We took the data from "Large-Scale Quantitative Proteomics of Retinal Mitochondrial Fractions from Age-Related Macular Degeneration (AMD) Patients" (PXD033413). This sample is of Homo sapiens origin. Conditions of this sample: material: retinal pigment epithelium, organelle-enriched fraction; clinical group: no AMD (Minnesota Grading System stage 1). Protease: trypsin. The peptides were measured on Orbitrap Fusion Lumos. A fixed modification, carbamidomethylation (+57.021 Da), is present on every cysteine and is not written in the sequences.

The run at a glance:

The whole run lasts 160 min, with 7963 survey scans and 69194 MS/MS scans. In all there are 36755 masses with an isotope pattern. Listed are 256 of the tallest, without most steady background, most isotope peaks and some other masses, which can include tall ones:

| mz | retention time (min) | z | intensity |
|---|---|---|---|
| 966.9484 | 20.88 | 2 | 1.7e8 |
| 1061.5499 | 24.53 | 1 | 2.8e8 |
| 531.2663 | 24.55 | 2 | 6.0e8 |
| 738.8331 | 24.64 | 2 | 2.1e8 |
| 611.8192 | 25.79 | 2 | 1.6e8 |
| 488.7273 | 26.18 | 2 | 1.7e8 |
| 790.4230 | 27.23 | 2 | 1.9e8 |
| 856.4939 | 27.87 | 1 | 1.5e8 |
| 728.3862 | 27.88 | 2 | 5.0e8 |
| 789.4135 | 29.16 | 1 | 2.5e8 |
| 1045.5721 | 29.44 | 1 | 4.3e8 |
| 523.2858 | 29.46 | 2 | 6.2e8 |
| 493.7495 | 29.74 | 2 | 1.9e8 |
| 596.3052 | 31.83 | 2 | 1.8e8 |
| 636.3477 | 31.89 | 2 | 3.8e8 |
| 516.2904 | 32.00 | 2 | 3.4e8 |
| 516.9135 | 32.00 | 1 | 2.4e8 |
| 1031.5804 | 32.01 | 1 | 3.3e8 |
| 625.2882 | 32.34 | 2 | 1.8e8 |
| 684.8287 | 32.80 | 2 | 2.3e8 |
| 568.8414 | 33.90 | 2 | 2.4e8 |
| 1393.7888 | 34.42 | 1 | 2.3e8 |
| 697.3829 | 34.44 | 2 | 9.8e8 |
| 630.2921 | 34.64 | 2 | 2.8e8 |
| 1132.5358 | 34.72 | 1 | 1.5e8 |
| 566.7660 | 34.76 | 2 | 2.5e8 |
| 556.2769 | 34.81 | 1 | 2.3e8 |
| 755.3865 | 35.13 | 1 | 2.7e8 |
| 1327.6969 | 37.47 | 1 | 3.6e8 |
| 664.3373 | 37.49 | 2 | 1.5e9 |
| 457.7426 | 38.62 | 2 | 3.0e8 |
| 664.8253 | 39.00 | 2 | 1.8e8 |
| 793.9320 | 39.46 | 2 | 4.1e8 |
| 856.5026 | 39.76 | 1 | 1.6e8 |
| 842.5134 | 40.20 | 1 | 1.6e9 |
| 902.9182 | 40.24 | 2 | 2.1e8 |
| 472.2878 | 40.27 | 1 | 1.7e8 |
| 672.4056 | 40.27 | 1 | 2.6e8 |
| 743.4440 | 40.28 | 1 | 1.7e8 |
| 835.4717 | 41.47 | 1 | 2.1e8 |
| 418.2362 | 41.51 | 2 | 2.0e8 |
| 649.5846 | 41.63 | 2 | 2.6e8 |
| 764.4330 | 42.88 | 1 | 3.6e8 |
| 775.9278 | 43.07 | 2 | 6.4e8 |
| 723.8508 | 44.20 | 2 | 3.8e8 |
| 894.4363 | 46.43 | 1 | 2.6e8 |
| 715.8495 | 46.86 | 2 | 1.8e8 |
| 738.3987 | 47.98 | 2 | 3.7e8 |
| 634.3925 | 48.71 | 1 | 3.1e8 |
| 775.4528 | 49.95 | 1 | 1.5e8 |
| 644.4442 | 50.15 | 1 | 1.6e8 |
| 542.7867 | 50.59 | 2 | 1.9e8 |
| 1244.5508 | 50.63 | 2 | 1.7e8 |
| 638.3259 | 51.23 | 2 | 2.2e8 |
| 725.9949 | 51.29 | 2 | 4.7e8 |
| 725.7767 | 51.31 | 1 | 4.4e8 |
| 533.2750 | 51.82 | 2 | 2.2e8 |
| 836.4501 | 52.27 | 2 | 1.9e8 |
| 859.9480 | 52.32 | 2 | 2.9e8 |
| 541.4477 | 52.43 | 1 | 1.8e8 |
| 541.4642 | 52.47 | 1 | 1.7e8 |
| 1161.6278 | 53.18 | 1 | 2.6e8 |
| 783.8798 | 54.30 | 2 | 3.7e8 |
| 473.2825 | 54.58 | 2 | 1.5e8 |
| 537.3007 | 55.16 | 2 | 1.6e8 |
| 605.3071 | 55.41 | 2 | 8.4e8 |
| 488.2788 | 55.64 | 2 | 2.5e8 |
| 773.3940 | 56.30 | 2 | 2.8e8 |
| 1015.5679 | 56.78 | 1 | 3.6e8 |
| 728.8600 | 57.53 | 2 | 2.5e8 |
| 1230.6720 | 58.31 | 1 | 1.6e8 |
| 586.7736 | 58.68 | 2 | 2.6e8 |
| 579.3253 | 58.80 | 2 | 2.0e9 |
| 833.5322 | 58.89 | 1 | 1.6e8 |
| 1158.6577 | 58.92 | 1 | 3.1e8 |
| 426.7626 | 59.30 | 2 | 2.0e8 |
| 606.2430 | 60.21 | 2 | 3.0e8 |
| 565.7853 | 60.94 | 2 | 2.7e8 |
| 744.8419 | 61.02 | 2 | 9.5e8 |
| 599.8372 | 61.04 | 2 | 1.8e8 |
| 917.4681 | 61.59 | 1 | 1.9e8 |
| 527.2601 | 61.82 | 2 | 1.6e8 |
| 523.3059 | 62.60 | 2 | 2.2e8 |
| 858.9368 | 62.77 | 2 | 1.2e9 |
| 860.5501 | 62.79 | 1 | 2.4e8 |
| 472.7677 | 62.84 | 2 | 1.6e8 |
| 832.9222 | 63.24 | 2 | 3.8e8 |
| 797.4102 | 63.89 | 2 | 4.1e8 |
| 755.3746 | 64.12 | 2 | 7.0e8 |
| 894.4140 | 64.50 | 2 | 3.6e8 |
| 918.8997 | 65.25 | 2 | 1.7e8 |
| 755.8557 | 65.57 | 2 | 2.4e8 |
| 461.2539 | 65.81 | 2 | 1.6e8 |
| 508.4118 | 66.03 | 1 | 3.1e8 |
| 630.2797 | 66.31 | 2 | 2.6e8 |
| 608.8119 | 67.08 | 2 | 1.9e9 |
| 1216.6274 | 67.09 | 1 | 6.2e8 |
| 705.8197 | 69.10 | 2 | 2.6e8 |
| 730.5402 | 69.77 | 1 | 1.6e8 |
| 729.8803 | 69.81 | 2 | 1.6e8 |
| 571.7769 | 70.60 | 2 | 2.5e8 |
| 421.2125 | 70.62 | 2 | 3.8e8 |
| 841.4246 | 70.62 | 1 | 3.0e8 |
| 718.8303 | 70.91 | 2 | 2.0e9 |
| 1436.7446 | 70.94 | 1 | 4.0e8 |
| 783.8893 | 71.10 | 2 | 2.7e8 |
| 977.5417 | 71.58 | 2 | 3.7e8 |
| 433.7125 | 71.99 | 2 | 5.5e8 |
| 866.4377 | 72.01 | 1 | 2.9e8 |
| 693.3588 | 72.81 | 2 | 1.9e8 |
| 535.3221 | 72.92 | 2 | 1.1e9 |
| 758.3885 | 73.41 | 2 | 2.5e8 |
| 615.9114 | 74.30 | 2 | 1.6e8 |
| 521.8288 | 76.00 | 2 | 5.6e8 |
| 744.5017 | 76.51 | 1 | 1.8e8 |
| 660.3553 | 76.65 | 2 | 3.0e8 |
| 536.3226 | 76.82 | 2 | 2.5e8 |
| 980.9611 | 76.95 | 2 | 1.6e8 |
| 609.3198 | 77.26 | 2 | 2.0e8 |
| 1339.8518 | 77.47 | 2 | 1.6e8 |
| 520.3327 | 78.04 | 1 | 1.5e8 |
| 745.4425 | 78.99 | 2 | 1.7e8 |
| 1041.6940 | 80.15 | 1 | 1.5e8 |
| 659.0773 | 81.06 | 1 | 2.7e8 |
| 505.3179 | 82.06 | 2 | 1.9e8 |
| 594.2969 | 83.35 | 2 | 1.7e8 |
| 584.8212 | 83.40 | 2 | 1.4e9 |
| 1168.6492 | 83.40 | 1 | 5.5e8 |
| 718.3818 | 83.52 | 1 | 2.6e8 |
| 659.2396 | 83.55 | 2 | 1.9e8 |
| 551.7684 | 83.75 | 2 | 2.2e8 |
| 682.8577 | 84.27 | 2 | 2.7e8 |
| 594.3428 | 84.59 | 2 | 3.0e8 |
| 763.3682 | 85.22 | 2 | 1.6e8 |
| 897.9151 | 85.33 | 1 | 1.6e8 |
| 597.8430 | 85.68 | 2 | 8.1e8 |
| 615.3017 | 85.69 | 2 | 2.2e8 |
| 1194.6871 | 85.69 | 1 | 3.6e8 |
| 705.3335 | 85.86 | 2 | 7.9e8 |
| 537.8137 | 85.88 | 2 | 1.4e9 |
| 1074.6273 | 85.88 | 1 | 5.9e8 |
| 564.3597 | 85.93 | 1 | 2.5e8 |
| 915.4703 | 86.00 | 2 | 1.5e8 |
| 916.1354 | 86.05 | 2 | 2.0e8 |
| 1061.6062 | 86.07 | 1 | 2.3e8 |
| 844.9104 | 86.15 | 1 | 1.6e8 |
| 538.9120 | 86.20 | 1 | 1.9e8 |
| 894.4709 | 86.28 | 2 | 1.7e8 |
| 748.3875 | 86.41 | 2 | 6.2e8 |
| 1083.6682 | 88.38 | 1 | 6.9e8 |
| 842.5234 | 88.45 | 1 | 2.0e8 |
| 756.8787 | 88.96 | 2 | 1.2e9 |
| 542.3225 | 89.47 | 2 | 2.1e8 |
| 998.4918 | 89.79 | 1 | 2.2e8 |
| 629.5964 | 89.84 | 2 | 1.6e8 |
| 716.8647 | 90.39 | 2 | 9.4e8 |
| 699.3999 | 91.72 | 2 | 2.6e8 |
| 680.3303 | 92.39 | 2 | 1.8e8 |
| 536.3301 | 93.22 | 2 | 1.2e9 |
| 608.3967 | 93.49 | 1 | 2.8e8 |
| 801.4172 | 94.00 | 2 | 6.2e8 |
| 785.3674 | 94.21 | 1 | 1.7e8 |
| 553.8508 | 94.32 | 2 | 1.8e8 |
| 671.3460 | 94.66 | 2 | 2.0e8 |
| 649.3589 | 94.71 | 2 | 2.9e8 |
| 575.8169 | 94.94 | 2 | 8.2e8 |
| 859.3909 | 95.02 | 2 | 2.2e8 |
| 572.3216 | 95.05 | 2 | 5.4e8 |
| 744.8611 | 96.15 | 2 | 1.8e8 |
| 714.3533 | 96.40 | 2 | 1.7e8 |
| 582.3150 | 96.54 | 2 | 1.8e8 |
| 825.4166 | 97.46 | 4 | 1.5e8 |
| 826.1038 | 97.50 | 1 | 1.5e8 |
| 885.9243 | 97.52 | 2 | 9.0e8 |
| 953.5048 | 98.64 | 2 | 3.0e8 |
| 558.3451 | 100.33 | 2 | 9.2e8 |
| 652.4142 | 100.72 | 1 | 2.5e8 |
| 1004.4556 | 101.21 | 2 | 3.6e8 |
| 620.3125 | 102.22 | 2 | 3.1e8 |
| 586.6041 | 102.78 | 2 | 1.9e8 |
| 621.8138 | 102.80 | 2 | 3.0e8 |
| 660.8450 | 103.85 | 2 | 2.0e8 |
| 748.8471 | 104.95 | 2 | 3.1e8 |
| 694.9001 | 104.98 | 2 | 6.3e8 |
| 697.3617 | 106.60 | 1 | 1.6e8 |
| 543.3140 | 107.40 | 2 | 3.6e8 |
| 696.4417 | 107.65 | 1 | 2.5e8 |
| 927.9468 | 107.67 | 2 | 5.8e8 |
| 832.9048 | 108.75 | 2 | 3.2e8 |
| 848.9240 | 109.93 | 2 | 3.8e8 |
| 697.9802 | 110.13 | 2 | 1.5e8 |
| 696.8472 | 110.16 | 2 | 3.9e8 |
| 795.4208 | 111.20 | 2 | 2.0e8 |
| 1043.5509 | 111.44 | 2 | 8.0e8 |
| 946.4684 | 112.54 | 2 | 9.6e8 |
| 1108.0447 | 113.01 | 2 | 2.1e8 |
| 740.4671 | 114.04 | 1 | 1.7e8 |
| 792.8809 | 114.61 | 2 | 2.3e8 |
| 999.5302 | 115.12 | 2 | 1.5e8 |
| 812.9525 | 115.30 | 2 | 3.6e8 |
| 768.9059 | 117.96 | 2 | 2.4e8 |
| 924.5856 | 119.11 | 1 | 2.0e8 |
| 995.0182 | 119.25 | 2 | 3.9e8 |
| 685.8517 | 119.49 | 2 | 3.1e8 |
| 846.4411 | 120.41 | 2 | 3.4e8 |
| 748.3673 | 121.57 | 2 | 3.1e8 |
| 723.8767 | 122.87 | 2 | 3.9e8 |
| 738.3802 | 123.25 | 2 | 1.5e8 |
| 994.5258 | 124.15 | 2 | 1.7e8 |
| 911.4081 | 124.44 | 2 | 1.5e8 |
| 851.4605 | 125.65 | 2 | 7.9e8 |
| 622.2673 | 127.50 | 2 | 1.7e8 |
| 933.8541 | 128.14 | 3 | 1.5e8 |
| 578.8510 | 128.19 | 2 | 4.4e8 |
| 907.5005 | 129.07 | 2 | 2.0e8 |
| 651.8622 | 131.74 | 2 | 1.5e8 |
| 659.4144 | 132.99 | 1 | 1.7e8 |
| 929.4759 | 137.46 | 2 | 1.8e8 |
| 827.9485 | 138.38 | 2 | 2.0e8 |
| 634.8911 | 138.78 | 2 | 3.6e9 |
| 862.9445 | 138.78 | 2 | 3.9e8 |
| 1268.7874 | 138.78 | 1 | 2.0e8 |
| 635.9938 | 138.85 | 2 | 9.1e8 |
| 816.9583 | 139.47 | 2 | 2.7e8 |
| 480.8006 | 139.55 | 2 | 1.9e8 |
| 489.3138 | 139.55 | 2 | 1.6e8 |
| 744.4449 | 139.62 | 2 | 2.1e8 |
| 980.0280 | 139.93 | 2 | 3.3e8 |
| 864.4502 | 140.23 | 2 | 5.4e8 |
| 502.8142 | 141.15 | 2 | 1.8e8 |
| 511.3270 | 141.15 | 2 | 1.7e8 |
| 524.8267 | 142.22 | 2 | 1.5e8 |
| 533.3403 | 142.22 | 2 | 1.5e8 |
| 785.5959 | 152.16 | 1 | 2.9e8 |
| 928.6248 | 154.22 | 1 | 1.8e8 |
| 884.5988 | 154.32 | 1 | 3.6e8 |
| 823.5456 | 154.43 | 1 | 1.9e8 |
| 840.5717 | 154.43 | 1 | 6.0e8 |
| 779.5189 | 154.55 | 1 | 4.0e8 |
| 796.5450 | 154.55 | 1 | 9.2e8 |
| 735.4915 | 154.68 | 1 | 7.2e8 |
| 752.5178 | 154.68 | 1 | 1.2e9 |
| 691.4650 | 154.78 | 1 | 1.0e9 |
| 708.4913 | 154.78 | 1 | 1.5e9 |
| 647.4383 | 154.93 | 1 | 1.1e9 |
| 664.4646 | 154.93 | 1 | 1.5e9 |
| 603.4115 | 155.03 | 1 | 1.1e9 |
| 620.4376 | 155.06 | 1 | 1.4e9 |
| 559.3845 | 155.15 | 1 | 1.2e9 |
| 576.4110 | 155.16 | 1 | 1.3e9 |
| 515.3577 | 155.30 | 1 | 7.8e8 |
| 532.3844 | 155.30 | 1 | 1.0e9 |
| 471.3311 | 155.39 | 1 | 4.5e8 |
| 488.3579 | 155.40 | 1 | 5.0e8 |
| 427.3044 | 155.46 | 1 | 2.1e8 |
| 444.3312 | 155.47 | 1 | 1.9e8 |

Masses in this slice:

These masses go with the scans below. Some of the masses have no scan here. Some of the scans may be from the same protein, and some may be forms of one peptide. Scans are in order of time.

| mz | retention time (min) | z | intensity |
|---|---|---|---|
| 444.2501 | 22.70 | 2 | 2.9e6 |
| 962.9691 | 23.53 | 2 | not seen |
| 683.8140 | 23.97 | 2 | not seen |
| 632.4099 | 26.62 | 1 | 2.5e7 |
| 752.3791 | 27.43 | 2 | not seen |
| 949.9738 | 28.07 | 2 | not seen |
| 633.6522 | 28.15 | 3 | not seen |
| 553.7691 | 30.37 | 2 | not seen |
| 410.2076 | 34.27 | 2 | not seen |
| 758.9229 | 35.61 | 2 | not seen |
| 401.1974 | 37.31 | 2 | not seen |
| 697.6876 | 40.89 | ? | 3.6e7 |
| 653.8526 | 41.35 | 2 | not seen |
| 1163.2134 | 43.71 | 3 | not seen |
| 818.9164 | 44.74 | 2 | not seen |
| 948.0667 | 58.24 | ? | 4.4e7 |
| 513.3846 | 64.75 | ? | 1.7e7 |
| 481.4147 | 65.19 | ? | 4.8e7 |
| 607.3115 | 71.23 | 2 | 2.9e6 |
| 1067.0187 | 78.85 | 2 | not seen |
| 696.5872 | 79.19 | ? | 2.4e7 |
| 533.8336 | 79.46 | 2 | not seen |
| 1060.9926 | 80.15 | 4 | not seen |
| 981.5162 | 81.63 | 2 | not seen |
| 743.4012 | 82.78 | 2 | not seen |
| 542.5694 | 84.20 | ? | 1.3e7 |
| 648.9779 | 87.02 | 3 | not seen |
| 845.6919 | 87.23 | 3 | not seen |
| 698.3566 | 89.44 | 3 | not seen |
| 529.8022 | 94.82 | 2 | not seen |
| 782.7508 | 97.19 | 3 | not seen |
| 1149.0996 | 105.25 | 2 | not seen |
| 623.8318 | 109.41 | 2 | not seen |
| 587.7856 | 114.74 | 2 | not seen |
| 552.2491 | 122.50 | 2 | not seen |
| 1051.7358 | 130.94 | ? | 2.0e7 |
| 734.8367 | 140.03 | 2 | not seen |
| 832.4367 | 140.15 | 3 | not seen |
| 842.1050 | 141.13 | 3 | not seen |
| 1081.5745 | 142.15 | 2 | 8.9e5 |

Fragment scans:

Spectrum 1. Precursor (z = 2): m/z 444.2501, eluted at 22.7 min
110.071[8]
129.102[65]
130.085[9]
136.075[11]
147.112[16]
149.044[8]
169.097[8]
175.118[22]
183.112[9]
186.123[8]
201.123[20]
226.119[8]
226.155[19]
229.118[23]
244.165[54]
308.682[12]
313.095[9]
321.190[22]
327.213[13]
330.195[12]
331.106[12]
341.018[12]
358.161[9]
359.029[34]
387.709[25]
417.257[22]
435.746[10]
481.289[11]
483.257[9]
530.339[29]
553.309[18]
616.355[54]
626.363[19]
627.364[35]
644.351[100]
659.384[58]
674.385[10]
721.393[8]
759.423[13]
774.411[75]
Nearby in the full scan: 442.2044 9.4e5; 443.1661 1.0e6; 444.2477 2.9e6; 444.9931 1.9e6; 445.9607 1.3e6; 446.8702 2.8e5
Interpreted peaks: {"774.41": "y6", "659.38": "y5", "530.34": "y4", "387.71": "y6 2+", "229.12": "b2", "175.12": "y1", "417.26": "y3", "321.19": "y5-H2O 2+", "201.12": "a2", "330.20": "y5 2+", "358.16": "b3"}
Best hit: LDELNKR
Estimated probability: 0.99
From: Autotaxin (ENPP2, Q13822)

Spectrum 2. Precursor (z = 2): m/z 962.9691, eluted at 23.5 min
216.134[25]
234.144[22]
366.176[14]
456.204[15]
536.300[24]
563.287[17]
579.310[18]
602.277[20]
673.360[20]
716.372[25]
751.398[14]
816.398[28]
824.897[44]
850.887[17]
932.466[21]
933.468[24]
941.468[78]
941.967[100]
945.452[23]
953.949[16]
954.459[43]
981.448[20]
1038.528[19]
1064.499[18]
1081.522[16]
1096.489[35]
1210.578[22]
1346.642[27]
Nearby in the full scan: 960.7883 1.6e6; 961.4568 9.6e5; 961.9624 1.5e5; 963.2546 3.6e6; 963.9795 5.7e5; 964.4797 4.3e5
Interpreted peaks: {"954.46": "parent-NH3 2+", "1096.49": "b9", "1346.64": "b11", "216.13": "b2", "716.37": "y6", "234.14": "y2", "602.28": "b5", "579.31": "y5", "456.20": "b4-H2O", "366.18": "int. LHD"}
Best hit: SKEEQELHDIHSTR(+0.98)SK
Estimated probability: 0.90
From: Neuronal membrane glycoprotein M6-a (GPM6A, P51674)

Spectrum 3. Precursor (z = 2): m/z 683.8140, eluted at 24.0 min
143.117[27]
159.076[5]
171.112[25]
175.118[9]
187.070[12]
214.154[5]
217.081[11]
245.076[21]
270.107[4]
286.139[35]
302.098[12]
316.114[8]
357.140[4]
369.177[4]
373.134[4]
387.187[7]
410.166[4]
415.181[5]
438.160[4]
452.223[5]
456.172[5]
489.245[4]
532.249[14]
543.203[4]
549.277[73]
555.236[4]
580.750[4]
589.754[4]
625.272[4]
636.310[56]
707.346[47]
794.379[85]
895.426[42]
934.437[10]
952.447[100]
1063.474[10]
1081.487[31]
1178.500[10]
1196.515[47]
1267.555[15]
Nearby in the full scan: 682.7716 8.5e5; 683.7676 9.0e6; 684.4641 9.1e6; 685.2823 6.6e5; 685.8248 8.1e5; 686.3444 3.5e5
Interpreted peaks: {"952.45": "y10", "794.38": "y8", "549.28": "y5", "636.31": "y6", "1196.52": "y12", "707.35": "y7", "895.43": "y9", "286.14": "b3", "1081.49": "y11", "143.12": "a2", "171.11": "b2", "245.08": "int. DE", "1267.56": "y13", "532.25": "y5-NH3", "302.10": "int. DEG", "187.07": "int. AD", "217.08": "int. DE-CO", "1178.50": "y12-H2O", "934.44": "y10-H2O", "1063.47": "y11-H2O", "175.12": "y1", "316.11": "int. ADE", "387.19": "a4", "452.22": "y4", "159.08": "int. GT", "415.18": "b4", "555.24": "b6-H2O", "589.75": "y12-H2O 2+", "625.27": "y13-H2O 2+", "373.13": "int. ADEG"}
Best hit: VADEGTSASPGGYR
Estimated probability: 0.99
From: Rab effector MyRIP (MYRIP, Q8NFW9)

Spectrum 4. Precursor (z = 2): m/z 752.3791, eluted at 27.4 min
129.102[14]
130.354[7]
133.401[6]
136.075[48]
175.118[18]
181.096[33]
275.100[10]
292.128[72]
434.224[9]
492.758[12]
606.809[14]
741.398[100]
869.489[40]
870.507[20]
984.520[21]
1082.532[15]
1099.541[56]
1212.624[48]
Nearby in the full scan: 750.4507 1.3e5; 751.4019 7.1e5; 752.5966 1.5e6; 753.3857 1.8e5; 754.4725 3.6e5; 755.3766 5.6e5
Interpreted peaks: {"741.40": "y6", "292.13": "b2", "1099.54": "y9", "136.08": "immonium Y", "1212.62": "y10", "869.49": "y7", "984.52": "y8", "175.12": "y1", "606.81": "y10 2+", "492.76": "y8 2+", "275.10": "b2-NH3"}
Best hit: YQIDDKPNNQIR
Estimated probability: 0.99
From: Large ribosomal subunit protein mL65 (MRPS30, Q9NP92)

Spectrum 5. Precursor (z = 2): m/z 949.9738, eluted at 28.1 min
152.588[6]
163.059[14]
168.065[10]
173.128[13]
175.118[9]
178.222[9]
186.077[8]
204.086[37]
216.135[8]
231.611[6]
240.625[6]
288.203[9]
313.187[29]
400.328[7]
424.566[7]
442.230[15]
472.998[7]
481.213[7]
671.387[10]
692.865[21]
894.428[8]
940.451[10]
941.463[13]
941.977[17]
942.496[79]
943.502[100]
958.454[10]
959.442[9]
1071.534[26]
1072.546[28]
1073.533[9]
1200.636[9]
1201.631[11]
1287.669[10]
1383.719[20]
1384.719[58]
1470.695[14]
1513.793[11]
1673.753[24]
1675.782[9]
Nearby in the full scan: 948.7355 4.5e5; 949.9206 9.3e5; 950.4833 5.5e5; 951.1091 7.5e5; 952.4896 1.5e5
Interpreted peaks: {"942.50": "y9", "313.19": "int. PSK", "1072.55": "y10 isotope", "1071.53": "y10", "1383.72": "y13", "442.23": "int. EPSK", "941.46": "parent-NH3 2+", "671.39": "y6", "175.12": "y1", "288.20": "y2"}
Best hit: LGSEEPSKEPSSPSAQLR
Estimated probability: 0.90
From: Rab effector MyRIP (MYRIP, Q8NFW9)

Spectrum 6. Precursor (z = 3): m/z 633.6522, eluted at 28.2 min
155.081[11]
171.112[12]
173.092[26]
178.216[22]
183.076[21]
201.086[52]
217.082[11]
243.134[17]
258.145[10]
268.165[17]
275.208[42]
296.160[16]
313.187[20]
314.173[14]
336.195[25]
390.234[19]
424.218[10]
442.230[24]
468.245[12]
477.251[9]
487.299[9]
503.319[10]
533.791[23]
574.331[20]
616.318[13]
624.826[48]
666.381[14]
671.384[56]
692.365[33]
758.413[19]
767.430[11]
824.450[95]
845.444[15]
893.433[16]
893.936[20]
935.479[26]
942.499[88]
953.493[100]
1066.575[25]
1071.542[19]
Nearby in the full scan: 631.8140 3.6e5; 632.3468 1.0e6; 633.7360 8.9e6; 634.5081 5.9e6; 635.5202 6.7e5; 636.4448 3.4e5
Same neutral mass as scan 5, at another charge and at about the same time. Recurring here: that scan's y6, y9 and y10.
Interpreted peaks: {"942.50": "y9", "671.38": "y6", "692.37": "y13 2+", "336.20": "y6 2+", "442.23": "int. EPSK", "313.19": "int. PSK", "893.94": "y17 2+ isotope", "574.33": "y5", "758.41": "y7", "1071.54": "y10", "893.43": "y17 2+", "845.44": "y8", "171.11": "b2", "258.15": "b3", "487.30": "y4"}
Best hit: LGSEEPSKEPSSPSAQLR
Estimated probability: 0.99
From: Rab effector MyRIP (MYRIP, Q8NFW9)

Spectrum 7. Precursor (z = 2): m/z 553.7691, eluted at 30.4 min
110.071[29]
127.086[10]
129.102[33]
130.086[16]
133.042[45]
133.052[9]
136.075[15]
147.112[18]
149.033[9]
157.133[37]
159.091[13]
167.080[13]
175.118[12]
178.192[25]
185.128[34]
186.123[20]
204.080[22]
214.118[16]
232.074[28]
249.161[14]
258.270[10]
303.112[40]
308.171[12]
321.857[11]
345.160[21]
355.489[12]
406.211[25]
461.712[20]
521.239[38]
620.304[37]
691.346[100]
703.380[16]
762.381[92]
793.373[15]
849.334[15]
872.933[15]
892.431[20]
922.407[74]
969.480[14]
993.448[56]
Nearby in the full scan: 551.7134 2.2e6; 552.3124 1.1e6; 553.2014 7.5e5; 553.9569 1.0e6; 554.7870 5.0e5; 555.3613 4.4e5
Interpreted peaks: {"691.35": "y6", "762.38": "y7", "922.41": "y8", "993.45": "y9", "133.04": "immonium C(cam)", "303.11": "int. ACA", "521.24": "y4", "157.13": "a2", "620.30": "y5", "185.13": "b2", "129.10": "y1-H2O", "232.07": "int. AC", "406.21": "y3", "204.08": "int. AC-CO", "345.16": "b3", "461.71": "y8 2+", "147.11": "y1", "130.09": "y1-NH3"}
Best hit: IACAAVDCVK
Estimated probability: 0.99
From: Protein disulfide-isomerase A5 (PDIA5, Q14554)

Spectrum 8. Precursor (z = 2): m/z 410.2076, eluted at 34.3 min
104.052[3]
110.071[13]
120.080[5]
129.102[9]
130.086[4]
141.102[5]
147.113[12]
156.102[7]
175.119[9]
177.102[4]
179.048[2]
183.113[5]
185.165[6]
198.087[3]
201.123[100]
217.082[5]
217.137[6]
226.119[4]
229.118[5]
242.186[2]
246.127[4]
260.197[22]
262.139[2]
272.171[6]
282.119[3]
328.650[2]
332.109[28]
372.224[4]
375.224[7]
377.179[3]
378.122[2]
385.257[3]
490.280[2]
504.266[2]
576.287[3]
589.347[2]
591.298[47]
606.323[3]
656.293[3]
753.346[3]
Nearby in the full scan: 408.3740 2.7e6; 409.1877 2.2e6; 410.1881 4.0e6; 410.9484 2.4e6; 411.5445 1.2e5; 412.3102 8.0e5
Interpreted peaks: {"201.12": "a2", "591.30": "y5", "332.11": "int. SED", "260.20": "y2", "147.11": "y1", "129.10": "y1-H2O", "375.22": "y3", "217.08": "int. SE", "229.12": "b2", "130.09": "y1-NH3", "242.19": "y2-H2O", "504.27": "y4"}
Best hit: DISEDIK
Estimated probability: 0.65
Not ruled out: DISEDLK - 0.30
The I/L forms fit the peaks equally well.
From: V-type proton ATPase subunit H (ATP6V1H, Q9UI12) (or a close relative)

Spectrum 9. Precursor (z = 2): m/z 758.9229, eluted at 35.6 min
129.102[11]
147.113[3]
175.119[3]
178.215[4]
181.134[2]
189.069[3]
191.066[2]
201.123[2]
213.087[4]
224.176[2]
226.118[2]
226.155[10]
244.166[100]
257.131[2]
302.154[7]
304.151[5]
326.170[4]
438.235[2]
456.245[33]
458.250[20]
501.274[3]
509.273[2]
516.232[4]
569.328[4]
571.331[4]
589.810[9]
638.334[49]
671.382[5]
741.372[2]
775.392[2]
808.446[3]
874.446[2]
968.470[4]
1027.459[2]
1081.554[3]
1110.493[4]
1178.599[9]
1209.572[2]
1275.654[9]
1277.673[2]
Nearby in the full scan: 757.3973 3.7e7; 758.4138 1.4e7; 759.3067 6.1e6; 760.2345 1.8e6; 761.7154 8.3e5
Interpreted peaks: {"638.33": "y11 2+", "1178.60": "y10", "589.81": "y10 2+", "1275.65": "y11", "671.38": "y6", "968.47": "y8", "808.45": "y7", "175.12": "y1", "501.27": "y4", "1081.55": "y9", "224.18": "b2-H2O"}
Best hit: KLPPLCHGLPTQR
Estimated probability: 0.99
From: Thioredoxin-related transmembrane protein 2 (TMX2, Q9Y320)

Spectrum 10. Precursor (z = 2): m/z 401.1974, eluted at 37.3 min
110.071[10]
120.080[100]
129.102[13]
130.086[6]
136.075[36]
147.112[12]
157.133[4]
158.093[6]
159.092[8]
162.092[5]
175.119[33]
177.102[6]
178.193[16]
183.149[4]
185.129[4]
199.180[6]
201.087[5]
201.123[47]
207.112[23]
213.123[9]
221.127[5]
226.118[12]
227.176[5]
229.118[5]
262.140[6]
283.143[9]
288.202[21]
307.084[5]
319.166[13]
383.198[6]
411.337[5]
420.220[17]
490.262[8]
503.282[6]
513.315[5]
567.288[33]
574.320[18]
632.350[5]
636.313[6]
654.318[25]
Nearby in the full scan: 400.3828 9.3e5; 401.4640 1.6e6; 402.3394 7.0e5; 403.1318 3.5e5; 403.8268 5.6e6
Interpreted peaks: {"120.08": "immonium F", "567.29": "y5", "175.12": "y1", "654.32": "y6", "207.11": "a2", "420.22": "y4", "158.09": "y1-NH3", "636.31": "y6-H2O"}
Best hit: FSFTGSR
Estimated probability: 0.99
From: Methylmalonate-semialdehyde/malonate-semialdehyde dehydrogenase [acylating], mitochondrial (ALDH6A1, Q02252)

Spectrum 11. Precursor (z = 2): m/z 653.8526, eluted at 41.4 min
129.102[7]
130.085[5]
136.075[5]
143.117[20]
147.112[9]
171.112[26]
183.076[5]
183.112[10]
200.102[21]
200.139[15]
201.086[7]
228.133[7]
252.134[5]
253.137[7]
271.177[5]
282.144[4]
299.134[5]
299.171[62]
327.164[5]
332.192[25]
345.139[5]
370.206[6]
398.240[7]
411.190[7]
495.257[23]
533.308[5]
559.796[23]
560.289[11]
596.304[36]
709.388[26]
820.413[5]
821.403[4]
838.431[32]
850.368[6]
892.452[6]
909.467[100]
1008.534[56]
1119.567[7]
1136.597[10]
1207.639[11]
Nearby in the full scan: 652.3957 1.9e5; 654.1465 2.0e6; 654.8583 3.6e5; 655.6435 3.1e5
Interpreted peaks: {"909.47": "y8", "299.17": "b3", "1008.53": "y9", "596.30": "y5", "838.43": "y7", "709.39": "y6", "171.11": "b2", "332.19": "y3", "495.26": "y4", "559.80": "y10-H2O 2+", "200.10": "int. AQ", "143.12": "a2", "200.14": "int. QV-CO", "560.29": "y10-NH3 2+", "1207.64": "y11", "1136.60": "y10", "147.11": "y1", "129.10": "y1-H2O", "1119.57": "y10-NH3", "228.13": "int. QV", "201.09": "int. AE", "398.24": "b4", "370.21": "int. AQVA", "136.08": "immonium Y", "183.08": "int. AE-H2O", "271.18": "a3", "130.09": "y1-NH3", "820.41": "y7-H2O", "821.40": "y7-NH3", "282.14": "b3-NH3"}
Best hit: VAQVAEITYGQK
Estimated probability: 0.99
From: Erlin-2 (ERLIN2, O94905)

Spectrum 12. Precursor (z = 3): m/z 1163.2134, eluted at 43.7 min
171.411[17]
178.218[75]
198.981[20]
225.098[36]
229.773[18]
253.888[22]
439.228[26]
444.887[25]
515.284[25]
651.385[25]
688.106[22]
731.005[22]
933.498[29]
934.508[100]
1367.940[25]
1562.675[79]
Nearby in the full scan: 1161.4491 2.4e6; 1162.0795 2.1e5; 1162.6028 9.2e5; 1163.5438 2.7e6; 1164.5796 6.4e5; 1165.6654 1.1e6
Interpreted peaks: {"1562.68": "y14", "225.10": "b2", "439.23": "b4", "515.28": "y5", "651.39": "b6"}
Best hit: HSTIVLDTNDKESPTASKPCFPENESSPSSPK picked at isotope +1
Estimated probability: 0.60
From: Rho GTPase-activating protein 12 (ARHGAP12, Q8IWW6), if the peptide is right

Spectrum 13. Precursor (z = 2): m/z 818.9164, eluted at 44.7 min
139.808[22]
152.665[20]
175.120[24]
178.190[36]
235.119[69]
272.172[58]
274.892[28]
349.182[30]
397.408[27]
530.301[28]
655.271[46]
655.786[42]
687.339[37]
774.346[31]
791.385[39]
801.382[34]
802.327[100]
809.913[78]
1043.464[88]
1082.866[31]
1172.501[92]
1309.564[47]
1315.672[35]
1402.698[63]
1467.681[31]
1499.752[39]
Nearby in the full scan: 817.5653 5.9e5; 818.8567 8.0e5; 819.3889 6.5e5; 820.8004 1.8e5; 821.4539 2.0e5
Interpreted peaks: {"809.91": "parent-H2O 2+", "235.12": "b2", "1402.70": "y13", "1499.75": "y14", "1315.67": "y12", "175.12": "y1"}
Best hit: HPSSDSVAQTPELLR
Estimated probability: 0.85
From: MAP kinase-activating death domain protein (MADD, Q8WXG6)

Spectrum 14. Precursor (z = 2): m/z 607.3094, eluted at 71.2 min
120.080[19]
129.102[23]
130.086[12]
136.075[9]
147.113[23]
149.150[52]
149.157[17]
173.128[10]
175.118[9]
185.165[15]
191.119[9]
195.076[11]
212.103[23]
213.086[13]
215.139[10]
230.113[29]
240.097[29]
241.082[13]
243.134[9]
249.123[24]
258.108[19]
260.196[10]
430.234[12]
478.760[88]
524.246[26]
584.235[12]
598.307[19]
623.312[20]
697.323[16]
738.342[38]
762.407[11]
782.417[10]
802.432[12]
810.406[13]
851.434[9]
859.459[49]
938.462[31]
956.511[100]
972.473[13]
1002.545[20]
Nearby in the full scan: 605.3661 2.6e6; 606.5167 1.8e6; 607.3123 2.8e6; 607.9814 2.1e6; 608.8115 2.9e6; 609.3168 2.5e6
Interpreted peaks: {"956.51": "y8", "478.76": "y8 2+", "859.46": "y7", "230.11": "a2", "240.10": "b2-H2O", "129.10": "y1-H2O", "147.11": "y1", "258.11": "b2", "598.31": "parent-H2O 2+", "697.32": "int. PPEMEL", "241.08": "b2-NH3", "130.09": "y1-NH3", "430.23": "y7 2+", "584.24": "int. PPEME", "762.41": "y6", "260.20": "y2", "215.14": "int. EL-CO", "243.13": "int. EL"}
Best hit: QEPPEMELLK
Estimated probability: 0.99
From: Trafficking protein particle complex subunit 8 (TRAPPC8, Q9Y2L5)

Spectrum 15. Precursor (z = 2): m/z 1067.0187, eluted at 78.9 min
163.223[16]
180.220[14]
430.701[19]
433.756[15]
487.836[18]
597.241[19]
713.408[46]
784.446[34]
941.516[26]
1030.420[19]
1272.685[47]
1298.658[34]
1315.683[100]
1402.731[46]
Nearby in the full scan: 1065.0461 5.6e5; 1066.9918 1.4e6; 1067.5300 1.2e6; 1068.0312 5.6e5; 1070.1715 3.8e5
Interpreted peaks: {"1315.68": "y12", "713.41": "y6", "1402.73": "y13", "1298.66": "y12-NH3", "784.45": "y7", "941.52": "y8"}
Best hit: VADEGTSASPGGYR(+0.98)APAALWR
Estimated probability: 0.40
From: Rab effector MyRIP (MYRIP, Q8NFW9), if the peptide is right

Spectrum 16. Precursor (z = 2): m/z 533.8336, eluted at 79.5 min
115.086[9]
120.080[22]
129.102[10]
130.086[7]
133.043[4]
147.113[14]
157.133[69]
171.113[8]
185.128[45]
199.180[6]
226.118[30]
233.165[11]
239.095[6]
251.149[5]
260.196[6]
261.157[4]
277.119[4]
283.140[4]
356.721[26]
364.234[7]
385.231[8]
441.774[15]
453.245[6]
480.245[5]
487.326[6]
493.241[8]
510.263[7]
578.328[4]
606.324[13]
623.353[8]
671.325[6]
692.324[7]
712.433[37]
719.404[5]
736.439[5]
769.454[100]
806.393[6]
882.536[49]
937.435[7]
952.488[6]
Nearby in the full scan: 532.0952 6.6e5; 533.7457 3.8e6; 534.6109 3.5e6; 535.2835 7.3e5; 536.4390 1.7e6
Interpreted peaks: {"769.45": "y7", "157.13": "a2", "882.54": "y8", "185.13": "b2", "712.43": "y6", "226.12": "int. PQ", "356.72": "y6 2+", "441.77": "y8 2+", "147.11": "y1", "129.10": "y1-H2O", "171.11": "int. LG", "385.23": "y7 2+", "130.09": "y1-NH3", "453.25": "int. PQNL", "487.33": "y4", "260.20": "y2", "283.14": "int. GPQ"}
Best hit: ALLGPQNLIK
Estimated probability: 0.99
From: Rho guanine nucleotide exchange factor 37 (ARHGEF37, A1IGU5)

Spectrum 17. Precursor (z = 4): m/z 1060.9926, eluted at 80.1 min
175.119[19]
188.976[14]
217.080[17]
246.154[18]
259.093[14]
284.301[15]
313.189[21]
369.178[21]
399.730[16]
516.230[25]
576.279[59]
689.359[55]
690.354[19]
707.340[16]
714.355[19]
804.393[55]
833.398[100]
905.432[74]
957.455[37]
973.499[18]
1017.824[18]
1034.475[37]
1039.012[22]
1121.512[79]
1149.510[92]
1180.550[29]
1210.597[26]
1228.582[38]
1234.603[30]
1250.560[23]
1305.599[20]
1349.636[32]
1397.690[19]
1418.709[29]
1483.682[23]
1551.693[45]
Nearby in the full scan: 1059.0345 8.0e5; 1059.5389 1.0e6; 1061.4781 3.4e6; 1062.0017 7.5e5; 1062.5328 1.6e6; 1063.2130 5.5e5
Interpreted peaks: {"1121.51": "y10", "905.43": "y8", "576.28": "y5", "689.36": "y6", "804.39": "y7", "1551.69": "y14", "1228.58": "b12", "957.46": "b9", "1034.48": "y9", "1349.64": "y12", "1234.60": "y11", "1180.55": "y21 2+", "516.23": "b5", "1483.68": "b15", "313.19": "int. PSK", "369.18": "b4-H2O", "175.12": "y1", "246.15": "y2", "217.08": "int. SE", "259.09": "int. EE"}
Best hit: LGSEEPSKEPSSPSAQ(+0.98)LRDLDTHQVSDDLSETDISNEAR
Estimated probability: 0.50
Not ruled out: LGSEEPSKEPSSPSAQLRDLDTHQ(+0.98)VSDDLSETDISNEAR - 0.35; LGSEEPSKEPSSPSAQLRDLDTHQVSDDLSETDISNEAR picked at isotope +1 - 0.05
The extra dalton could be deamidation or an isotope peak.
From: Rab effector MyRIP (MYRIP, Q8NFW9)

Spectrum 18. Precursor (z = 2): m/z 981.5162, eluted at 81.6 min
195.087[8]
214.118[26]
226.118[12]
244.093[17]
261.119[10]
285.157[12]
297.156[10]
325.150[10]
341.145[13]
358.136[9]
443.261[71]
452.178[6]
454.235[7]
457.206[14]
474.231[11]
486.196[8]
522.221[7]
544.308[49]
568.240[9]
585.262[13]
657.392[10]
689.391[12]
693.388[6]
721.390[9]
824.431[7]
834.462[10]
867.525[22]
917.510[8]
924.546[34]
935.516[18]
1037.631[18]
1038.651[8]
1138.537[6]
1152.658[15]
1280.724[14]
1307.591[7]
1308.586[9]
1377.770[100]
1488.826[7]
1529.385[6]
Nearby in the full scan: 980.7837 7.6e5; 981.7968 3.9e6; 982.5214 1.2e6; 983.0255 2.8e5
Interpreted peaks: {"1377.77": "y14", "443.26": "y4", "544.31": "y5", "924.55": "y9", "214.12": "b2", "867.53": "y8", "1037.63": "y10", "244.09": "int. DQ", "1152.66": "y11", "1280.72": "y13", "457.21": "b5", "341.15": "int. DQP", "585.26": "b6", "689.39": "y14 2+", "285.16": "b3", "226.12": "int. QP", "325.15": "b4-NH3", "657.39": "y6", "297.16": "int. PQA", "568.24": "b6-NH3", "358.14": "int. NAGD"}
Best hit: VNAGDQPGADLGPLITPQAK
Estimated probability: 0.99
From: Methylmalonate-semialdehyde/malonate-semialdehyde dehydrogenase [acylating], mitochondrial (ALDH6A1, Q02252)

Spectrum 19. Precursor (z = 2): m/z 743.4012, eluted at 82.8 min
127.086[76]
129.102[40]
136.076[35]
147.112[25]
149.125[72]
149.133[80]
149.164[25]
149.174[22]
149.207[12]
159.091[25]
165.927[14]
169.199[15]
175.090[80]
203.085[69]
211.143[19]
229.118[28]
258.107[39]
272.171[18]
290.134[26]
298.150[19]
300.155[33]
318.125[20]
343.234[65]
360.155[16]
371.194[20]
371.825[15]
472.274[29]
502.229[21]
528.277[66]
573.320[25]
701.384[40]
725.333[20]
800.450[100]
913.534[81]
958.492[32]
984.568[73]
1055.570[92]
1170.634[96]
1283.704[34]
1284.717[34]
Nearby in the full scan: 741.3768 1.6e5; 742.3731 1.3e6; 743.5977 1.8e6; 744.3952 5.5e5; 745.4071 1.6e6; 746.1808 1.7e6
Interpreted peaks: {"800.45": "y7", "1170.63": "y11", "913.53": "y8", "175.09": "a2", "984.57": "y9", "203.09": "b2", "343.23": "y3", "129.10": "y1-H2O", "701.38": "y6", "258.11": "int. DAA", "1284.72": "y12 isotope", "1283.70": "y12", "300.16": "int. LDA", "472.27": "y4", "229.12": "int. LD", "147.11": "y1", "573.32": "y5", "502.23": "b5", "371.19": "int. LDAA", "360.16": "int. MLD"}
Best hit: AMLDAALVQTEPVK
Estimated probability: 0.99
From: Pleckstrin homology domain-containing family A member 5 (PLEKHA5, Q9HAU0)

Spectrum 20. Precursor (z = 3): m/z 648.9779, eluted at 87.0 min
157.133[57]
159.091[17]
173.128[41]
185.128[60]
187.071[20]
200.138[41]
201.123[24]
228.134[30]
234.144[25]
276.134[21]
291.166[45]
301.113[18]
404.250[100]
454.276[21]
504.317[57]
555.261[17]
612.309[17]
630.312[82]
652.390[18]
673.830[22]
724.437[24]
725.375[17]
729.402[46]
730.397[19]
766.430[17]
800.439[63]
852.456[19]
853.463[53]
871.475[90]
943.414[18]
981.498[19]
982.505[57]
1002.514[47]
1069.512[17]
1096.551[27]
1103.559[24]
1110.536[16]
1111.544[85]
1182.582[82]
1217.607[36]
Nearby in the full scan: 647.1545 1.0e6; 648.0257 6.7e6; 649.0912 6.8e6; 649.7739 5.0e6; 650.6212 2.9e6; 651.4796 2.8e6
Interpreted peaks: {"871.48": "y8", "800.44": "y7", "1002.51": "y9", "729.40": "y6", "1217.61": "y11", "1103.56": "y10", "673.83": "y12 2+", "454.28": "y4", "943.41": "b10", "301.11": "int. GEN"}
Best hit: GGAGENLENTMAAFQHAVK
Estimated probability: 0.90
From: Lysophospholipase D GDPD1 (GDPD1, Q8N9F7)
Probable second peptide in the scan: IAEESNFPFIK, 2+, precursor 647.84. Ions: b2 185.13, y4 504.32, y7 852.46, y8 981.50, y9 1110.54

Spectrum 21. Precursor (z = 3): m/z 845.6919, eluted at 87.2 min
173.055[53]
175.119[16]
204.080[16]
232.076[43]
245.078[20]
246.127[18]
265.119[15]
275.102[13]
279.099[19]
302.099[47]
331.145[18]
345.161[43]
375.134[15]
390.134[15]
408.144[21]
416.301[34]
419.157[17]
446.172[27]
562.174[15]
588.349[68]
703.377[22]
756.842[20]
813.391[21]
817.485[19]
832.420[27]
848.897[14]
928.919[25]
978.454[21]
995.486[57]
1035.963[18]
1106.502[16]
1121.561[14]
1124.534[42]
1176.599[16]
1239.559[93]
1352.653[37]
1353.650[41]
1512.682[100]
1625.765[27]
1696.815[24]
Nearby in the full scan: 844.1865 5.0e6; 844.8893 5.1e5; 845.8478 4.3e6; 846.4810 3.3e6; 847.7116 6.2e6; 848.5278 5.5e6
Interpreted peaks: {"1512.68": "y12", "1239.56": "y10", "588.35": "y5", "995.49": "y8", "173.06": "b2", "302.10": "b3", "345.16": "int. CAI", "232.08": "int. CA", "1124.53": "y9", "1353.65": "y11 isotope", "1352.65": "y11", "416.30": "y3", "832.42": "y7", "446.17": "int. DVCA", "1625.77": "y13", "928.92": "y15 2+", "1696.82": "y14", "703.38": "y6", "813.39": "y13 2+", "978.45": "y16 2+", "408.14": "int. DEY", "756.84": "y12 2+", "245.08": "int. DE", "279.10": "int. YD", "1035.96": "y17 2+", "331.15": "int. VCA", "204.08": "int. CA-CO", "175.12": "y1", "1106.50": "y9-H2O", "390.13": "int. DEY-H2O", "375.13": "int. DVC", "562.17": "b5-H2O", "848.90": "y14 2+"}
Best hit: GDEYDVCAICLDEYEDGDKLR
Estimated probability: 0.99
From: E3 ubiquitin-protein ligase RNF13 (RNF13, O43567)

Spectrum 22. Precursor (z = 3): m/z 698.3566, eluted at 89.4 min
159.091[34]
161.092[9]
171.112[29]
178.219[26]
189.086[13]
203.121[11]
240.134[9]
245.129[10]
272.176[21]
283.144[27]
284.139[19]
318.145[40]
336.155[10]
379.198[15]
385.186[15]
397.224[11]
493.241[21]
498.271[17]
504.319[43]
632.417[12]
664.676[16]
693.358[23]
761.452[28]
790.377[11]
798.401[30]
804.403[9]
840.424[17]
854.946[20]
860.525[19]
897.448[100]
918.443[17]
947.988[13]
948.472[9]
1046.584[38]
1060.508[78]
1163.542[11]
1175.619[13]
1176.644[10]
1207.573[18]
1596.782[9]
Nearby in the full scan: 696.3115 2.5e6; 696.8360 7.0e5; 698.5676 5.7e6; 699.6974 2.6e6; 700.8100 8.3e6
Interpreted peaks: {"504.32": "y4", "1046.58": "y9", "159.09": "immonium W", "798.40": "y13 2+", "171.11": "a2", "761.45": "y6", "854.95": "y14 2+", "860.53": "y7", "498.27": "b4", "918.44": "b7", "664.68": "y16 3+", "385.19": "b3", "1175.62": "y10", "947.99": "y15 2+", "632.42": "y5", "790.38": "b6", "397.22": "int. PWL"}
Best hit: TPWLYEQEGEVEKPFIK
Estimated probability: 0.99
From: Pericentriolar material 1 protein (PCM1, Q15154)
Probable second peptide in the scan: TSFYGFTVNTMK, 2+, precursor 698.33. Ions: b2 189.09, b3 336.16, y3 379.20, y4 493.24, y6 693.36, y7 840.42, y8 897.45, y9 1060.51

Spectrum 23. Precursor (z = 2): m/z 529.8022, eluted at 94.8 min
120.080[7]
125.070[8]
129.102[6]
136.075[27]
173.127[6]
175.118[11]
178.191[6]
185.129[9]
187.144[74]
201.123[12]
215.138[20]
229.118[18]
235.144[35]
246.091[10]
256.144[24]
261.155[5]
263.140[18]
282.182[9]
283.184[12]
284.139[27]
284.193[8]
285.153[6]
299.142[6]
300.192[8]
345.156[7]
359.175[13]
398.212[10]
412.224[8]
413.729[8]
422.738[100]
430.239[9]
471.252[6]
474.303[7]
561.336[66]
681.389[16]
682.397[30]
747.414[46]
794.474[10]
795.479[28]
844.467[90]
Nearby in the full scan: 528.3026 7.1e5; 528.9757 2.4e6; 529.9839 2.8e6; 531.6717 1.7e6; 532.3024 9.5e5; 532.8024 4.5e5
Interpreted peaks: {"422.74": "y7 2+", "844.47": "y7", "187.14": "a2", "561.34": "y5", "747.41": "y6", "284.14": "int. PW", "256.14": "int. PW-CO", "215.14": "b2", "175.12": "y1", "282.18": "int. SVL-H2O", "413.73": "y7-H2O 2+", "300.19": "int. SVL", "284.19": "a3", "474.30": "y4"}
Best hit: TLPWSSVLR
Estimated probability: 0.99
From: TBC1 domain family member 10A (TBC1D10A, Q9BXI6)

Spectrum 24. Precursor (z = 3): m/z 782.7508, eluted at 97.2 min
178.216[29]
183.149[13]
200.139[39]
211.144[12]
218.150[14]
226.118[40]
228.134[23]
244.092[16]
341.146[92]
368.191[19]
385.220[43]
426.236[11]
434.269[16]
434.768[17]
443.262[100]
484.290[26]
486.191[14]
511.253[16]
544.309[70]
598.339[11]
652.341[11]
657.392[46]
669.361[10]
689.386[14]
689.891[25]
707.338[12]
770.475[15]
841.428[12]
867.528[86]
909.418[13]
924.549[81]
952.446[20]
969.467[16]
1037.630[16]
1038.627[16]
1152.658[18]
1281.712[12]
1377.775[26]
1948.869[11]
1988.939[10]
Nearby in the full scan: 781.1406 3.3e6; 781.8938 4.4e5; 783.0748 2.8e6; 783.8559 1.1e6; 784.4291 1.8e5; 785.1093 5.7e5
Against scan 18, this peptide measures about 384.21 Da heavier. Recurring here: scan 18's y5, y6, y8, y9, y10, y11, y14 and y14 2+. Moved by the same mass: that scan's b2 to 598.34 (b5 here), b3 to 669.36 (b6 here), b5 to 841.43 (b8 here), b6 to 969.47 (b9 here).
Interpreted peaks: {"443.26": "y4", "341.15": "int. DQP", "867.53": "y8", "924.55": "y9", "544.31": "y5", "657.39": "y6", "385.22": "b3", "226.12": "int. QP", "200.14": "a2", "1377.78": "y14", "484.29": "b4", "228.13": "b2", "952.45": "b9-NH3", "368.19": "b3-NH3", "1152.66": "y11", "434.77": "y8 2+ isotope", "244.09": "int. DQ", "511.25": "int. PGADLG", "969.47": "b9", "434.27": "y8 2+", "1038.63": "y10 isotope", "1037.63": "y10", "770.48": "y7", "218.15": "y2", "689.39": "y14 2+", "183.15": "int. PL-CO", "841.43": "b8", "211.14": "int. PL", "652.34": "b6-NH3", "426.24": "y4-NH3", "598.34": "b5", "669.36": "b6"}
Best hit: NLR(+0.98)VNAGDQPGADLGPLITPQAK
Estimated probability: 0.90
From: Methylmalonate-semialdehyde/malonate-semialdehyde dehydrogenase [acylating], mitochondrial (ALDH6A1, Q02252)

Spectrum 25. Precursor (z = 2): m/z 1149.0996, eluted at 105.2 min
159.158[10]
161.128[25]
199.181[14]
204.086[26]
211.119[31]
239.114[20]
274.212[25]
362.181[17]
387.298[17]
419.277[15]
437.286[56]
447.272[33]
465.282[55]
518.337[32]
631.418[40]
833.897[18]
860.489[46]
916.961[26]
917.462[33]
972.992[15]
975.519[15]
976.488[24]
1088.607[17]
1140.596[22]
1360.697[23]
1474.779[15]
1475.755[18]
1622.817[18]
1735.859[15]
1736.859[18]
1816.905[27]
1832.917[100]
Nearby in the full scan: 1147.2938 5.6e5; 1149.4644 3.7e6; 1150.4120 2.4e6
Interpreted peaks: no ion series assigned
Best hit: no confident match

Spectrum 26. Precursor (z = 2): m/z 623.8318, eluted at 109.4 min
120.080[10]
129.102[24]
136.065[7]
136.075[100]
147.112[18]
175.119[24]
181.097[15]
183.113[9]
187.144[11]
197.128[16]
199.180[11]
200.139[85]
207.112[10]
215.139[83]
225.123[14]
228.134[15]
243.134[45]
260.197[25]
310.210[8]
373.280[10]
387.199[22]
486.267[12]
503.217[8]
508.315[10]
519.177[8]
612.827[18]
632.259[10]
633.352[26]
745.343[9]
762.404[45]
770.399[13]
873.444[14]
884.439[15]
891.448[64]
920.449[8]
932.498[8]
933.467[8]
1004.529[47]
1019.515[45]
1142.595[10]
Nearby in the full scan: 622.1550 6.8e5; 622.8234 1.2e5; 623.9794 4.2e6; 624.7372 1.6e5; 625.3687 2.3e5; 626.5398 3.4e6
Interpreted peaks: {"215.14": "a2", "891.45": "y7", "1004.53": "y8", "243.13": "b2", "762.40": "y6", "260.20": "y2", "129.10": "y1-H2O", "147.11": "y1", "873.44": "y7-H2O", "225.12": "b2-H2O", "373.28": "y3", "745.34": "b6", "503.22": "int. LEEM", "519.18": "int. EEME"}
Best hit: ELLEEMEILK
Estimated probability: 0.99
From: Serine/threonine-protein kinase MRCK beta (CDC42BPB, Q9Y5S2)

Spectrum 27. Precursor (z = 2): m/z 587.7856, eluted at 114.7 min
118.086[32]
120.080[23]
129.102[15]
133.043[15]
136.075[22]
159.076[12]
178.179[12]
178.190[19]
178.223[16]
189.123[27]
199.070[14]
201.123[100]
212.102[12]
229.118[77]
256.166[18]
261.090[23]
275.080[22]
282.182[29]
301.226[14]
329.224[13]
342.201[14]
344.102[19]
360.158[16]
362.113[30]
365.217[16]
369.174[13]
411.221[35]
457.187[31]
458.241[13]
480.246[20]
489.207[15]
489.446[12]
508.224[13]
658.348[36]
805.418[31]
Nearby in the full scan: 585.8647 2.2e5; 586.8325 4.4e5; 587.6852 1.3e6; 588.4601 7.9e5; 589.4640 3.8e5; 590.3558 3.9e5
Interpreted peaks: {"201.12": "a2", "229.12": "b2", "411.22": "int. EPAL", "118.09": "y1", "282.18": "int. PAL", "189.12": "y2", "360.16": "b3", "489.21": "b4"}
Best hit: DLMEPALESAV
Estimated probability: 0.99
From: Rab effector MyRIP (MYRIP, Q8NFW9)

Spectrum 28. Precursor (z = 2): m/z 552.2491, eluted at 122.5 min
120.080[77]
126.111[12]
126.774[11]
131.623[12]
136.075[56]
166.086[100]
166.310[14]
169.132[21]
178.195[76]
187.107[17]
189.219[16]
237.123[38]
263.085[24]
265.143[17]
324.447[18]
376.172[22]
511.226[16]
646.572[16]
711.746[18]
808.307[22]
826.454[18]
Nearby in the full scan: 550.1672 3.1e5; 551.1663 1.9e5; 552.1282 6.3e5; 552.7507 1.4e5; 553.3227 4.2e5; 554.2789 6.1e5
Interpreted peaks: {"166.09": "y1", "120.08": "immonium F", "237.12": "y2", "263.09": "b2", "376.17": "b3"}
Best hit: MMLMSTATAF
Estimated probability: 0.75
From: Microsomal glutathione S-transferase 1 (MGST1, P10620), if the peptide is right

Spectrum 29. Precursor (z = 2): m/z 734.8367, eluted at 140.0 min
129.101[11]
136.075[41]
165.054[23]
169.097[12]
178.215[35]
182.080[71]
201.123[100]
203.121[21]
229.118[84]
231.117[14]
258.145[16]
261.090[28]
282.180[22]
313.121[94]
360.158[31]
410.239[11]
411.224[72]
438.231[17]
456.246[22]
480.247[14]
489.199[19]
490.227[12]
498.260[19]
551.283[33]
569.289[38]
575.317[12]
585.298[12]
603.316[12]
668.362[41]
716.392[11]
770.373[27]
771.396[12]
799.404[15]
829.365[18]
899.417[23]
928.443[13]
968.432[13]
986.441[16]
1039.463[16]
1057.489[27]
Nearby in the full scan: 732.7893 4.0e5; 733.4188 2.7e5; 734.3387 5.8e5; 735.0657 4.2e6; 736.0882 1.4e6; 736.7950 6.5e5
Compared with scan 27, this peptide measures about 294.10 Da heavier. Shared peaks include scan 27's b2, b3 and b4.
Interpreted peaks: {"201.12": "a2", "313.12": "y2", "229.12": "b2", "411.22": "int. EPAL", "182.08": "y1", "136.08": "immonium Y", "569.29": "int. PALESA", "360.16": "b3", "261.09": "int. ME", "1057.49": "b10", "770.37": "b7", "899.42": "b8", "282.18": "int. PAL", "203.12": "int. VM-CO", "489.20": "b4", "986.44": "b9", "258.15": "int. SAV", "231.12": "int. VM", "968.43": "b9-H2O", "169.10": "int. PA"}
Best hit: DLMEPALESAVMY
Estimated probability: 0.99
From: Rab effector MyRIP (MYRIP, Q8NFW9)

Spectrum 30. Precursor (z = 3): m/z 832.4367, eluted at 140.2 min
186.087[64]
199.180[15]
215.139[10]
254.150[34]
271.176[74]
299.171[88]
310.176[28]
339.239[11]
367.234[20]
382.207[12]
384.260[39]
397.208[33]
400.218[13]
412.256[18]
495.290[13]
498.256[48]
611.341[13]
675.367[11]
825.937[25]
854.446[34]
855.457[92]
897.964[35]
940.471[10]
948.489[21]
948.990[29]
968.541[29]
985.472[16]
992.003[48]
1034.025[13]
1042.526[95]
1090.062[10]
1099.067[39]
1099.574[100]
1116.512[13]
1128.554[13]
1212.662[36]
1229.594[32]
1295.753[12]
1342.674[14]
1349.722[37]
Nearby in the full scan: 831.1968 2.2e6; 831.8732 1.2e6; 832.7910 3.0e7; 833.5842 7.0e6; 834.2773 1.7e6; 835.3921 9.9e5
Interpreted peaks: {"1099.57": "y9", "1042.53": "y19 2+", "855.46": "y7", "299.17": "b4", "271.18": "a4", "186.09": "b3", "498.26": "y4", "992.00": "y18 2+", "1099.07": "y20 2+", "384.26": "a5", "1349.72": "y11", "1212.66": "y10", "897.96": "y16 2+", "854.45": "y15 2+", "397.21": "y3", "968.54": "y8", "948.99": "y17 2+ isotope", "310.18": "y2", "825.94": "y14 2+", "948.49": "y17 2+", "412.26": "b5", "495.29": "b6-H2O", "1128.55": "b13-H2O", "1034.03": "y19-NH3 2+", "611.34": "y5", "675.37": "y11 2+", "1090.06": "y20-H2O 2+", "215.14": "int. LT"}
Best hit: GGALLTSTSGPGFHLMLPFITSYK
Estimated probability: 0.99
From: Erlin-2 (ERLIN2, O94905)

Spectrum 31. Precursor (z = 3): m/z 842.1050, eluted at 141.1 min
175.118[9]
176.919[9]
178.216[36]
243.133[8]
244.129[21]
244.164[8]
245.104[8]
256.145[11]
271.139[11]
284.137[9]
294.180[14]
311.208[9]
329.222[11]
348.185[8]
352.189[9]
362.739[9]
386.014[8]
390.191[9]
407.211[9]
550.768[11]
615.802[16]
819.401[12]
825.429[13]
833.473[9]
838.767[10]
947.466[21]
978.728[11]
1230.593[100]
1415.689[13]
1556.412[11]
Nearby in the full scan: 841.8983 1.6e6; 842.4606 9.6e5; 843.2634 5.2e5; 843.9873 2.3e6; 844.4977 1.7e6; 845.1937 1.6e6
Interpreted peaks: {"1230.59": "y9", "244.13": "b3", "947.47": "y7", "615.80": "y9 2+", "819.40": "y6", "256.15": "int. PW-CO", "175.12": "y1", "284.14": "int. PW", "243.13": "int. EL"}
Best hit: SVGLPVAVQCVALPWQEELCLR
Estimated probability: 0.60
From: Fatty-acid amide hydrolase 1 (FAAH, O00519), if the peptide is right

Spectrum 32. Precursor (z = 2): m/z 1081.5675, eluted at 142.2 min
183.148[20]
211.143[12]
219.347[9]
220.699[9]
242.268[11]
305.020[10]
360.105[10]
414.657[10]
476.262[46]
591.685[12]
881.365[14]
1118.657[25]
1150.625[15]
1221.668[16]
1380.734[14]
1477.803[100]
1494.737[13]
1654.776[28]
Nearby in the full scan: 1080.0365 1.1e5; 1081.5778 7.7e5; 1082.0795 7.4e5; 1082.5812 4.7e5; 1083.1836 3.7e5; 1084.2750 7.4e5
Interpreted peaks: {"476.26": "y4", "1654.78": "y15", "1221.67": "y11", "1150.63": "y10", "1494.74": "y14"}
Best hit: LAPILCDGTATFVDLVPGFR
Estimated probability: 0.90
From: Centromere/kinetochore protein zw10 homolog (ZW10, O43264)

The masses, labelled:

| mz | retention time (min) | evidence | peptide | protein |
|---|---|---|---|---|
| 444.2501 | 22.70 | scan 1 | LDELNKR | ENPP2 |
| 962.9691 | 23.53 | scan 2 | SKEEQELHDIHSTR(+0.98)SK | GPM6A |
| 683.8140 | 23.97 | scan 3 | VADEGTSASPGGYR | MYRIP |
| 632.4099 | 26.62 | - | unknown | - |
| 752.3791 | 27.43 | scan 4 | YQIDDKPNNQIR | MRPS30 |
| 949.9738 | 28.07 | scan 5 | LGSEEPSKEPSSPSAQLR | MYRIP |
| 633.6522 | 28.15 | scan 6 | LGSEEPSKEPSSPSAQLR | MYRIP |
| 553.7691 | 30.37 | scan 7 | IACAAVDCVK | PDIA5 |
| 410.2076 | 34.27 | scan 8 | DISEDIK (I or L uncertain) | ATP6V1H (or a close relative) |
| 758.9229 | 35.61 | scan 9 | KLPPLCHGLPTQR | TMX2 |
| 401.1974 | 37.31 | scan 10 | FSFTGSR | ALDH6A1 |
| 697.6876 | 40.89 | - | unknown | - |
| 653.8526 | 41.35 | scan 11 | VAQVAEITYGQK | ERLIN2 |
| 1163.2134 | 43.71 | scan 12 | HSTIVLDTNDKESPTASKPCFPENESSPSSPK picked at isotope +1 (uncertain) | ARHGAP12, if the peptide is right |
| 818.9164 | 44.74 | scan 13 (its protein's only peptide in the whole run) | HPSSDSVAQTPELLR | MADD (rests on one peptide) |
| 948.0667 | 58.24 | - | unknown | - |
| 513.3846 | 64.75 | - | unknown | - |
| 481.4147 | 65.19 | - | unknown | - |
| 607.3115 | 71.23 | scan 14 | QEPPEMELLK | TRAPPC8 |
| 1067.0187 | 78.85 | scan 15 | VADEGTSASPGGYR(+0.98)APAALWR (only a guess) | MYRIP, if the peptide is right |
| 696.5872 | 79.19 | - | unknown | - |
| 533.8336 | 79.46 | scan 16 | ALLGPQNLIK | ARHGEF37 |
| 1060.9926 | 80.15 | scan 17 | LGSEEPSKEPSSPSAQ(+0.98)LRDLDTHQVSDDLSETDISNEAR (uncertain) | MYRIP |
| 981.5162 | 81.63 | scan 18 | VNAGDQPGADLGPLITPQAK | ALDH6A1 |
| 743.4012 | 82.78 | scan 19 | AMLDAALVQTEPVK | PLEKHA5 |
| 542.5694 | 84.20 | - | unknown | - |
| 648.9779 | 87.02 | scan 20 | GGAGENLENTMAAFQHAVK | GDPD1 |
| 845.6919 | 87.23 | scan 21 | GDEYDVCAICLDEYEDGDKLR | RNF13 |
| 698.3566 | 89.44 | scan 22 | TPWLYEQEGEVEKPFIK | PCM1 |
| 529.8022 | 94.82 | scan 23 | TLPWSSVLR | TBC1D10A |
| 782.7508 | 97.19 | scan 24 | NLR(+0.98)VNAGDQPGADLGPLITPQAK | ALDH6A1 |
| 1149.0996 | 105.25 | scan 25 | unknown | - |
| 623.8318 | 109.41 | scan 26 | ELLEEMEILK | CDC42BPB |
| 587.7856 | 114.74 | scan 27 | DLMEPALESAV | MYRIP |
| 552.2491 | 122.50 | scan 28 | MMLMSTATAF (uncertain) | MGST1, if the peptide is right |
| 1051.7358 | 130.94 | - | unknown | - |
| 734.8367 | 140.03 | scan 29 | DLMEPALESAVMY | MYRIP |
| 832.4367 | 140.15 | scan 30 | GGALLTSTSGPGFHLMLPFITSYK | ERLIN2 |
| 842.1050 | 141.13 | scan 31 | SVGLPVAVQCVALPWQEELCLR (uncertain) | FAAH, if the peptide is right |
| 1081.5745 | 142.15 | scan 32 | LAPILCDGTATFVDLVPGFR | ZW10 |

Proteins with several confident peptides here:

- Scans 3, 5, 6, 17, 27 and 29: 5 peptides of Rab effector MyRIP (MYRIP, Q8NFW9). These scans cover residues 272-285, 532-570 and 847-859 of its 859 residues. Scan 15 may belong here too.
- Scans 10, 18 and 24: 3 peptides of Methylmalonate-semialdehyde/malonate-semialdehyde dehydrogenase [acylating], mitochondrial (ALDH6A1, Q02252). These scans cover residues 342-364 and 482-488 of its 535 residues.
- Scans 11 and 30: 2 peptides of Erlin-2 (ERLIN2, O94905). These scans cover residues 37-60 and 221-232 of its 339 residues.